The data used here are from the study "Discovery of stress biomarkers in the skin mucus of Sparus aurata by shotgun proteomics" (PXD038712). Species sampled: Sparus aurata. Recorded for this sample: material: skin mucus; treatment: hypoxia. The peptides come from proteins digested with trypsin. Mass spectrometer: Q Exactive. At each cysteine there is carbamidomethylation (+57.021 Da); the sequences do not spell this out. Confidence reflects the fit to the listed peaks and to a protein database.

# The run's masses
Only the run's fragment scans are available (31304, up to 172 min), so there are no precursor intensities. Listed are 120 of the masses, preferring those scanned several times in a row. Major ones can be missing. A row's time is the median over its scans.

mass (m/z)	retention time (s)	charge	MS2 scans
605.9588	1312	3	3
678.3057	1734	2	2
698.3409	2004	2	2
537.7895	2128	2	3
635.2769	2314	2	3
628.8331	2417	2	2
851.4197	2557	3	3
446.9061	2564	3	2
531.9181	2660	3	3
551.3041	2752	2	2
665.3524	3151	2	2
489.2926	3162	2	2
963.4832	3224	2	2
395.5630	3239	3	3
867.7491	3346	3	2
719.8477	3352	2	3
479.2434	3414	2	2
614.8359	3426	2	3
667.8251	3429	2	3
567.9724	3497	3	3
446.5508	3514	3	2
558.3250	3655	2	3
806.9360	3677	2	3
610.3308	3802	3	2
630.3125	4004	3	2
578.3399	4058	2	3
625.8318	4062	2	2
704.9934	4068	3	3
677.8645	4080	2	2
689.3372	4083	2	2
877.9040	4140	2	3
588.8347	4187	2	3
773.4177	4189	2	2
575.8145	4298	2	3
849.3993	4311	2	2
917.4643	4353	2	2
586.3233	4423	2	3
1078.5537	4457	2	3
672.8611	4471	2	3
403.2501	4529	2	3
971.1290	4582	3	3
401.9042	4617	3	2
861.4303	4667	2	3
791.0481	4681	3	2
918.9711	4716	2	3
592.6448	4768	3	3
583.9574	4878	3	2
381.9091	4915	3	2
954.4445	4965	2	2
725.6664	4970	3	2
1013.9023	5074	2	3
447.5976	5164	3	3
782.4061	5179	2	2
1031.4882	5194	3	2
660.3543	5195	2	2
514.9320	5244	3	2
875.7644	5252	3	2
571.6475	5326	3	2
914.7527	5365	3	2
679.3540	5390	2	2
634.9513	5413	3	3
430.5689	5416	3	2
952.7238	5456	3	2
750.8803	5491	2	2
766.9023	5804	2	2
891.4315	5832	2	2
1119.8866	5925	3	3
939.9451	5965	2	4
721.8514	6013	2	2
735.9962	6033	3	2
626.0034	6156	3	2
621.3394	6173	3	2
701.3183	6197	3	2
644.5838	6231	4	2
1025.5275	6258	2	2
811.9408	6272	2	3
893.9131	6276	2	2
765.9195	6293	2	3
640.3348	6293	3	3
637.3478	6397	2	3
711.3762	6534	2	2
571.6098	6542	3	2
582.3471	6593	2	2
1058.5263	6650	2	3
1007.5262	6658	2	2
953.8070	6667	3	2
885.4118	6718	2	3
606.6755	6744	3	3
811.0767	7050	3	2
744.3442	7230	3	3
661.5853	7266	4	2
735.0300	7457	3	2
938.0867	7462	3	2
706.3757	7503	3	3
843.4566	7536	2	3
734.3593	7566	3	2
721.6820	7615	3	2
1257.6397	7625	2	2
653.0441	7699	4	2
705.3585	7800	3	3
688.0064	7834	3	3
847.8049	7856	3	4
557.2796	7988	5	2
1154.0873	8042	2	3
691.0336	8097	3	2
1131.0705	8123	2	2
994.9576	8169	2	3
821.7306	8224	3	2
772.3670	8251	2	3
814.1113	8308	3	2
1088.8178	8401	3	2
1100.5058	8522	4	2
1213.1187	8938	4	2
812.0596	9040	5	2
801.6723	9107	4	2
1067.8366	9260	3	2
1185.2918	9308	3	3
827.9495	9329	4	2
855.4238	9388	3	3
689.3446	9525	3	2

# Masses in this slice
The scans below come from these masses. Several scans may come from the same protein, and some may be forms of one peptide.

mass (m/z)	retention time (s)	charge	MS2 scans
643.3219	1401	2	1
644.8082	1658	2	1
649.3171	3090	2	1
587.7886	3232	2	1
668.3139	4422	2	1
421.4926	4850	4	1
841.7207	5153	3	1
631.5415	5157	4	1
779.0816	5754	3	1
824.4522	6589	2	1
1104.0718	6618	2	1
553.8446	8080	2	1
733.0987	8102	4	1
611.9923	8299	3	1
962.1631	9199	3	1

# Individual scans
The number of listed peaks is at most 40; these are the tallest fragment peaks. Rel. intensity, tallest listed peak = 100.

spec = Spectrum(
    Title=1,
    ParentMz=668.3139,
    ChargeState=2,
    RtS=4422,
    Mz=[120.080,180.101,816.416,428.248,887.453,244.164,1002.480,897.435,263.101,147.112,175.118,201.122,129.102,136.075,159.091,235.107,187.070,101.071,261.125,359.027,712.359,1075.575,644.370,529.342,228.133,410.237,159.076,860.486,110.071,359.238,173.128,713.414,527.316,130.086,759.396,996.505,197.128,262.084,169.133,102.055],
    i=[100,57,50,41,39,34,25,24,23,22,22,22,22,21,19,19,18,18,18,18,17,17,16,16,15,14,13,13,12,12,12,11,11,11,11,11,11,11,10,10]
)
Assigned peaks: 175.118 is y1 +R, 359.238 is y3 +AL, 529.342 is y5 +AV, 644.370 is y6 +D, 759.396 is y7 +D, 816.416 is y8 +G, 887.453 is y9 +A, 1002.480 is y10 +D, 187.070 is b2 +AD, 159.076 is a2, 120.080 is F immonium
Proposed peptide: ADFDAGDDAVALR, probability 0.99
Source protein: Annexin (ANXA3, A0A671XHX9)

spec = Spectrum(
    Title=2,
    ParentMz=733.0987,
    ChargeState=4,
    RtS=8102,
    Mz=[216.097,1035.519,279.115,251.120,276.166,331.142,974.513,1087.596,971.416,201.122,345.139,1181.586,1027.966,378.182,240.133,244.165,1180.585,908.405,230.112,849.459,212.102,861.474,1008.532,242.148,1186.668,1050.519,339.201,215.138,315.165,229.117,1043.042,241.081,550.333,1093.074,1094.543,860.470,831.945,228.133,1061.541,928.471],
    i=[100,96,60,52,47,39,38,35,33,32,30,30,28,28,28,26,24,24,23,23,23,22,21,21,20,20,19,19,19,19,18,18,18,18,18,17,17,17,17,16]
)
Assigned peaks: 276.166 is y2 +TR, 908.405 is y8, 971.416 is y16^2+, 1027.966 is y17^2+ +L, 216.097 is b2 +SQ, 315.165 is b3 +V, 212.102 is internal SAA-H2O, 230.112 is internal SAA, 345.139 is internal TNE
Proposed peptide: SQVAFSAALLTNEQWTHHGPFDTDTR, probability 0.60
Source protein: C1q domain-containing protein (A0A671TWC6), if the peptide is right

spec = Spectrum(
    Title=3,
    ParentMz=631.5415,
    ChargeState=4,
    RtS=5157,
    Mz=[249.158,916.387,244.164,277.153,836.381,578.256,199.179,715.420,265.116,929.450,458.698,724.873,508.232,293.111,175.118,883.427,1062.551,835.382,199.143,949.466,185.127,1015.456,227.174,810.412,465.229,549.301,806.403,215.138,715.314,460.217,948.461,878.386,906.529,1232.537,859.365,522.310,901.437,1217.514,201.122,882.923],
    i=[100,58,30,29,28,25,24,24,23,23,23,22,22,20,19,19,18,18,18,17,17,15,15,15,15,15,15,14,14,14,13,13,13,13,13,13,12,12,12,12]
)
Assigned peaks: 578.256 is y5, 715.314 is y6 +H, 859.365 is y8 +GS, 916.387 is y9 +G, 458.698 is y9^2+, 1015.456 is y10 +V, 508.232 is y10^2+, 1217.514 is y12 +SD, 277.153 is b2 +LY, 249.158 is a2
Proposed peptide: LYEYSLHSAIESDVGGSHGDCVK, probability 0.90
Source protein: Annexin (ANXA3, A0A671XHX9)

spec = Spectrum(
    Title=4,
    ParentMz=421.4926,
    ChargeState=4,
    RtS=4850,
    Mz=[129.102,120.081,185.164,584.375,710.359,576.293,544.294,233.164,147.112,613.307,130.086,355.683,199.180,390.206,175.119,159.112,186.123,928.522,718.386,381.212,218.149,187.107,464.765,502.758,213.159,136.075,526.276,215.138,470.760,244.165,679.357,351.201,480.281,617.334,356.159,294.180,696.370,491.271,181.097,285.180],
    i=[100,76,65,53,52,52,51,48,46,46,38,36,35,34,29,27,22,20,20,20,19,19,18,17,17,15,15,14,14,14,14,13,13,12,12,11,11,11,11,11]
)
Assigned peaks: 147.112 is y1 +K, 218.149 is y2 +A, 381.212 is y3 +Y, 480.281 is y4 +V, 617.334 is y5 +H, 718.386 is y6 +T, 928.522 is y8 +PL, 464.765 is y8^2+, 679.357 is y12^2+, 213.159 is b2 +VL, 129.102 is y1-H2O, 130.086 is y1-NH3, 185.164 is a2, 136.075 is Y immonium
Proposed peptide: VLLGKDEPLTHVYAK, probability 0.99
Source protein: Proteasome (prosome, macropain) assembly chaperone 3 (PSMG3, A0A671TYJ9)

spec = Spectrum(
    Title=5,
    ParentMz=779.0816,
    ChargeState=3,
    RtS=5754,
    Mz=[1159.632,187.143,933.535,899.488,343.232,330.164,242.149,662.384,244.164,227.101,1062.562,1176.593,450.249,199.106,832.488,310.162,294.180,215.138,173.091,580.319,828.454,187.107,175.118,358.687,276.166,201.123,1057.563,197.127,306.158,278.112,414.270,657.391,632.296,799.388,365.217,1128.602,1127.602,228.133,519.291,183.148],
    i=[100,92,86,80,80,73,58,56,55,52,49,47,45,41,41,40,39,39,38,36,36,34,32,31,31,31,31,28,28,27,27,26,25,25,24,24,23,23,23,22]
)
Assigned peaks: 343.232 is y3 +PVK, 414.270 is y4 +A, 662.384 is y6 +FT, 832.488 is y8 +GI, 933.535 is y9 +T, 1159.632 is y11 +PE, 580.319 is y11^2+, 657.391 is b6, 828.454 is b8 +GN, 899.488 is b9 +A, 450.249 is b9^2+, 1062.562 is b10 +Y, 1176.593 is b11 +N, 173.091 is internal TA, 197.127 is internal PV, 199.106 is internal PE-CO, 201.123 is internal VT, 227.101 is internal PE, 228.133 is internal NI, 278.112 is internal YN
Proposed peptide: KVTTNIGNAYNPETGIFTAPVK, probability 0.90
Source protein: C1q domain-containing protein (A0A671TWC6)

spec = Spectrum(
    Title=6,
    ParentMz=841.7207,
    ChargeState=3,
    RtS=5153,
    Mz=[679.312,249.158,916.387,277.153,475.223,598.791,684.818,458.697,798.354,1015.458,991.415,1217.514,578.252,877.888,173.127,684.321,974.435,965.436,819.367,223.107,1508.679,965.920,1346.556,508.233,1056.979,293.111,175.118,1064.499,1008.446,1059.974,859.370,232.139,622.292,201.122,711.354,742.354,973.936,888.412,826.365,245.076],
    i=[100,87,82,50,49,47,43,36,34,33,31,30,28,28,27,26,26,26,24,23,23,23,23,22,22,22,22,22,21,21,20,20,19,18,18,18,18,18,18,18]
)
Same neutral mass as scan 3, in a different charge state and at about the same time. Recurring here: scan 3's b2, y5, y8, y9, y9^2+, y10, y10^2+ and y12.
Assigned peaks: 578.252 is y5, 859.370 is y8 +GSH, 916.387 is y9 +G, 458.697 is y9^2+, 1015.458 is y10 +V, 508.233 is y10^2+, 1217.514 is y12 +SD, 1346.556 is y13 +E, 877.888 is y17^2+, 277.153 is b2 +LY, 1064.499 is b9, 1508.679 is b13, 888.412 is b7-H2O, 249.158 is a2, 173.127 is internal SL-CO, 201.122 is internal SL, 293.111 is internal YE
Proposed peptide: LYEYSLHSAIESDVGGSHGDCVK, probability 0.90
Source protein: Annexin (ANXA3, A0A671XHX9)

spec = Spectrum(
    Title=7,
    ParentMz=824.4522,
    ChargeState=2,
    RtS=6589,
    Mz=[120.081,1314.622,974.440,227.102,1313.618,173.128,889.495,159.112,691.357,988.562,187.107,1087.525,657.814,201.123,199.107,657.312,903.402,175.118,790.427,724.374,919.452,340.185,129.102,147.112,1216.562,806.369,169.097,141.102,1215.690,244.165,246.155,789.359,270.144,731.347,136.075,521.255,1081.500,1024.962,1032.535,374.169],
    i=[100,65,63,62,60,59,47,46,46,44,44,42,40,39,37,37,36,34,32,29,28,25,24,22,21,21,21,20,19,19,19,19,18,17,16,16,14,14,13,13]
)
Assigned peaks: 147.112 is y1 +K, 521.255 is y5, 691.357 is y7 +GL, 790.427 is y8 +V, 889.495 is y9 +V, 988.562 is y10 +V, 1215.690 is y12 +NL, 169.097 is b2 +AP, 270.144 is b3 +T, 129.102 is y1-H2O, 141.102 is a2, 136.075 is Y immonium
Proposed peptide: APTYNLVVVGLSGTEK, probability 0.99
Source protein: Rho GTPase-activating protein 35 (ARHGAP35, A0A671W3B9)
Likely also present: SVFPELANNNEWAR [z=2] - 175.118 is y1, 187.107 is b2, 246.155 is y2, 789.359 is y6, 903.402 is y7, 974.440 is y8, 1087.525 is y9, 1216.562 is y10, 1313.618 is y11

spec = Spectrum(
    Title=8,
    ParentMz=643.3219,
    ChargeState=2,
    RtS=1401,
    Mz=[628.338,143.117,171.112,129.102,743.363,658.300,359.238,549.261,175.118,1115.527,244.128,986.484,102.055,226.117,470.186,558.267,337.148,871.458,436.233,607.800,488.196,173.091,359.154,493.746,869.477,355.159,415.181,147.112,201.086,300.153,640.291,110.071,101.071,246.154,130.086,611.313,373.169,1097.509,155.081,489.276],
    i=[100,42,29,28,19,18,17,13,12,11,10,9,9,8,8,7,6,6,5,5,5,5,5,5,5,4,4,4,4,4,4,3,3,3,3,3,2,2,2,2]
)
Assigned peaks: -
Proposed peptide: unidentified

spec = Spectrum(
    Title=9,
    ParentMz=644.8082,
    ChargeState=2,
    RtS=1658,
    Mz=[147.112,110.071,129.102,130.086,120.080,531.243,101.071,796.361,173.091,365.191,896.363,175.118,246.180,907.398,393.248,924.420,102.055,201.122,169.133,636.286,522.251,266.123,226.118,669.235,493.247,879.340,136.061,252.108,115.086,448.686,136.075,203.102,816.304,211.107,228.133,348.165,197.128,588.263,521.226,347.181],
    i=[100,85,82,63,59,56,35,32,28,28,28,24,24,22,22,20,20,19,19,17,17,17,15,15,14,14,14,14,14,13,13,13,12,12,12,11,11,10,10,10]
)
Assigned peaks: 147.112 is y1 +K, 246.180 is y2 +V, 393.248 is y3 +F, 796.361 is y7, 924.420 is y8 +Q, 531.243 is y9^2+ +H, 588.263 is y10^2+ +N, 228.133 is b2 +LN, 365.191 is b3 +H, 493.247 is b4 +Q, 896.363 is b8, 448.686 is b8^2+, 129.102 is y1-H2O, 130.086 is y1-NH3, 907.398 is y8-NH3, 211.107 is b2-NH3, 347.181 is b3-H2O, 348.165 is b3-NH3, 879.340 is b8-NH3, 636.286 is prec-NH3^2+, 252.108 is internal NH, 266.123 is internal HQ, 101.071 is Q immonium, 110.071 is H immonium, 120.080 is F immonium
Proposed peptide: LNHQCGADFVK, probability 0.99
Source protein: Phosphoacetylglucosamine mutase (PGM3, A0A671X0C9)

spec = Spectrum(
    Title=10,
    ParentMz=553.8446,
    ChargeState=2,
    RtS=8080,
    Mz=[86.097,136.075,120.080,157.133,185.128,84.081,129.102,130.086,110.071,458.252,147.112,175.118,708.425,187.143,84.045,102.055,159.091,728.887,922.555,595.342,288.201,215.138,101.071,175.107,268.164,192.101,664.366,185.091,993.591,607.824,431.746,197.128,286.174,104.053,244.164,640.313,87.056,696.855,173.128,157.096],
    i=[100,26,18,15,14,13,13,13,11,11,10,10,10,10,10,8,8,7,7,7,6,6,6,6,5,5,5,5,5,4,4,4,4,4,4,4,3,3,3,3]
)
Assigned peaks: 147.112 is y1 +K, 595.342 is y5, 708.425 is y6 +I, 922.555 is y8 +TL, 993.591 is y9 +A, 185.128 is b2 +IA, 286.174 is b3 +T, 129.102 is y1-H2O, 130.086 is y1-NH3, 268.164 is b3-H2O, 157.133 is a2, 187.143 is internal TL-CO, 197.128 is internal TL-H2O, 215.138 is internal TL, 84.081 is K-NH3 immonium, 86.097 is L/I immonium, 120.080 is F immonium
Proposed peptide: IATLISTFLK, probability 0.99
Source protein: Phosphoacetylglucosamine mutase (PGM3, A0A671X0C9)

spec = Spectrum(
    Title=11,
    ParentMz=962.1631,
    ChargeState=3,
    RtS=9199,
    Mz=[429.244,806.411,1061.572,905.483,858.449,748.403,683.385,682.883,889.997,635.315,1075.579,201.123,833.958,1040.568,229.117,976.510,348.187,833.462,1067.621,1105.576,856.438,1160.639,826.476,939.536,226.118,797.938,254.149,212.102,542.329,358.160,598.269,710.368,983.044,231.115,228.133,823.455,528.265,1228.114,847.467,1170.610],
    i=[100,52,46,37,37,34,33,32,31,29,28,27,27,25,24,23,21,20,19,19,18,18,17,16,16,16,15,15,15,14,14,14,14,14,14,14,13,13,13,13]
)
Assigned peaks: 348.187 is y3 +SNK, 635.315 is y6 +GMV, 748.403 is y7 +I, 847.467 is y8 +V, 976.510 is y9 +E, 1075.579 is y10 +V, 856.438 is b8, 429.244 is y4-H2O, 254.149 is b3-H2O, 710.368 is b7-NH3, 598.269 is internal PLEEE
Proposed peptide: VATVELNEPLEEELSGVVEVIGMVSNK, probability 0.90
Source protein: Replication protein A3 (RPA3, A0A671W8P5)

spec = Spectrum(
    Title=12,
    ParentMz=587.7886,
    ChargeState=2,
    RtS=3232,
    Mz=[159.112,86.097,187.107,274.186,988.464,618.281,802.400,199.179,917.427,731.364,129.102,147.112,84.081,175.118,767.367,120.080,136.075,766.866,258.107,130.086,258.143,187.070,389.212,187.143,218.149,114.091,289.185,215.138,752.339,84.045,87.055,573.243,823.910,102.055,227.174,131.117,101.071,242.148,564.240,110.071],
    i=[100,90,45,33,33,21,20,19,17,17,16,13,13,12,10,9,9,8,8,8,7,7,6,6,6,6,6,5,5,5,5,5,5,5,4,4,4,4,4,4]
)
Assigned peaks: 147.112 is y1 +K, 802.400 is y7, 988.464 is y9 +DA, 187.107 is b2 +SV, 129.102 is y1-H2O, 130.086 is y1-NH3, 159.112 is a2, 84.045 is E-H2O immonium, 84.081 is K-NH3 immonium, 102.055 is E immonium
Proposed peptide: SVDAWSEVPGK, probability 0.30
Source protein: Neurogenic locus notch homolog protein 1 (NOTCH1, A0A671Y1P9), if the peptide is right

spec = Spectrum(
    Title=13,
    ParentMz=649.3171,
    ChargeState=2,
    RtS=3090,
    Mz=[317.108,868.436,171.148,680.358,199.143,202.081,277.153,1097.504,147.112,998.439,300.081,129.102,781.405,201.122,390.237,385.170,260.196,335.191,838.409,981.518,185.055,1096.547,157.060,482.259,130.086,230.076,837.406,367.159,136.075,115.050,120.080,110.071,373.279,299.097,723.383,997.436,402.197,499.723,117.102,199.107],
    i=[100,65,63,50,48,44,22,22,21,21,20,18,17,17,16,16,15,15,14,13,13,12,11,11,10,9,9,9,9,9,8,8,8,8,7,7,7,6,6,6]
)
Assigned peaks: 147.112 is y1 +K, 335.191 is y3 +ST, 482.259 is y4 +F, 680.358 is y6 +PT, 781.405 is y7 +T, 868.436 is y8 +S, 981.518 is y9 +I, 1096.547 is y10 +D, 202.081 is b2 +SN, 317.108 is b3 +D, 129.102 is y1-H2O, 130.086 is y1-NH3, 185.055 is b2-NH3, 299.097 is b3-H2O, 300.081 is b3-NH3, 199.107 is internal TP, 201.122 is internal IS, 230.076 is internal ND, 120.080 is F immonium
Proposed peptide: SNDISTPTFSTK, probability 0.99
Source protein: Proteasome (prosome, macropain) assembly chaperone 3 (PSMG3, A0A671TYJ9)

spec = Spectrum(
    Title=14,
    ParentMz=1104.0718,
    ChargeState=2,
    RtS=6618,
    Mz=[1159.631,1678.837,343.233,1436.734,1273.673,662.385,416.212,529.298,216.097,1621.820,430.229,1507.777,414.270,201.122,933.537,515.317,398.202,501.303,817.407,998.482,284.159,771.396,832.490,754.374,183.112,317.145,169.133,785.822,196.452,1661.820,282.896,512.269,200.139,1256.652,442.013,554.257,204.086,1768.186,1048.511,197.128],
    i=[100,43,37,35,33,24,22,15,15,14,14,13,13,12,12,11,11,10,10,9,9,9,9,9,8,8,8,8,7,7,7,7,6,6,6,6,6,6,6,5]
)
Relative to scan 5, this peptide measures about 128.09 Da lighter. Recurring here: scan 5's y3, y4, y6, y8, y9 and y11. Moved by the same mass: scan 5's b6 to 529.298 (b5 here), b9 to 771.396 (b8 here), b11 to 1048.511 (b10 here).
Assigned peaks: 343.233 is y3 +PVK, 414.270 is y4 +A, 515.317 is y5 +T, 662.385 is y6 +F, 832.490 is y8 +GI, 933.537 is y9 +T, 1159.631 is y11 +PE, 1273.673 is y12 +N, 1436.734 is y13 +Y, 1507.777 is y14 +A, 1621.820 is y15 +N, 1678.837 is y16 +G, 201.122 is b2 +VT, 416.212 is b4 +TN, 529.298 is b5 +I, 771.396 is b8 +GNA, 1048.511 is b10 +YN, 1256.652 is y12-NH3, 1661.820 is y16-NH3, 183.112 is b2-H2O, 284.159 is b3-H2O, 398.202 is b4-H2O, 512.269 is b5-NH3, 754.374 is b8-NH3, 501.303 is a5, 169.133 is internal PV-CO, 197.128 is internal PV, 216.097 is internal TN, 317.145 is internal TTN, 430.229 is internal TTNI
Proposed peptide: VTTNIGNAYNPETGIFTAPVK, probability 0.99
Source protein: C1q domain-containing protein (A0A671TWC6)

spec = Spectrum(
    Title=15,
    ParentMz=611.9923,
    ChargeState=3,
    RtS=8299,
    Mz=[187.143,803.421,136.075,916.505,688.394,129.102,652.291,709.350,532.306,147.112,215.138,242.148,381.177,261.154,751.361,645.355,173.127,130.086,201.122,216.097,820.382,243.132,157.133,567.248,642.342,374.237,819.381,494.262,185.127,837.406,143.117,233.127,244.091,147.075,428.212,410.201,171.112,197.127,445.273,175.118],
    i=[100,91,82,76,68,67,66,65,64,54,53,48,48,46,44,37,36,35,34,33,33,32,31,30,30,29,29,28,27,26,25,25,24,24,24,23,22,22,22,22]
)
Assigned peaks: 147.112 is y1 +K, 261.154 is y3 +GG, 374.237 is y4 +L, 445.273 is y5 +A, 532.306 is y6 +S, 688.394 is y8 +GV, 803.421 is y9 +D, 916.505 is y10 +L, 819.381 is b9, 129.102 is y1-H2O, 130.086 is y1-NH3, 642.342 is y14-H2O^2+, 244.091 is b3-H2O, 147.075 is a2, 242.148 is internal ALG
Proposed peptide: SSSASLSQAVLDGVSALGGK, probability 0.90
Source protein: Phosphoacetylglucosamine mutase (PGM3, A0A671X0C9)

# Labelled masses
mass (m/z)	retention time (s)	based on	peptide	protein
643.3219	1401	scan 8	no label	-
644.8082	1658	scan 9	LNHQCGADFVK	PGM3
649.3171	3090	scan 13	SNDISTPTFSTK	PSMG3
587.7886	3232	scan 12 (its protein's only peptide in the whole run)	SVDAWSEVPGK (only a guess)	NOTCH1, if the peptide is right (rests on one peptide)
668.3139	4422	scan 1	ADFDAGDDAVALR	ANXA3
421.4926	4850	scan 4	VLLGKDEPLTHVYAK	PSMG3
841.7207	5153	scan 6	LYEYSLHSAIESDVGGSHGDCVK	ANXA3
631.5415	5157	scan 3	LYEYSLHSAIESDVGGSHGDCVK	ANXA3
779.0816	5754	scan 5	KVTTNIGNAYNPETGIFTAPVK	C1q domain-containing protein (A0A671TWC6)
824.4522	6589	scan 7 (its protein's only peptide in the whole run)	APTYNLVVVGLSGTEK	ARHGAP35 (rests on one peptide)
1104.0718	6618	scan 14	VTTNIGNAYNPETGIFTAPVK	C1q domain-containing protein (A0A671TWC6)
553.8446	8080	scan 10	IATLISTFLK	PGM3
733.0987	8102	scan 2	SQVAFSAALLTNEQWTHHGPFDTDTR (uncertain)	C1q domain-containing protein (A0A671TWC6), if the peptide is right
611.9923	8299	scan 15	SSSASLSQAVLDGVSALGGK	PGM3
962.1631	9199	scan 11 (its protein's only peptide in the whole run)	VATVELNEPLEEELSGVVEVIGMVSNK	RPA3 (rests on one peptide)

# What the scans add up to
- Scans 1, 3 and 6: 2 peptides of Annexin (ANXA3, A0A671XHX9). These scans cover residues 45-57 and 323-345 of its 352 residues.
- Scans 4 and 13: 2 peptides of Proteasome (prosome, macropain) assembly chaperone 3 (PSMG3, A0A671TYJ9). These scans cover residues 55-81 of its 123 residues.
- Scans 5 and 14: 2 peptides of C1q domain-containing protein (A0A671TWC6). These scans cover residues 211-232 of its 314 residues. Scan 2 may belong here too.
- Scans 9, 10 and 15: 3 peptides of Phosphoacetylglucosamine mutase (PGM3, A0A671X0C9). These scans cover residues 133-152, 247-257 and 303-312 of its 546 residues.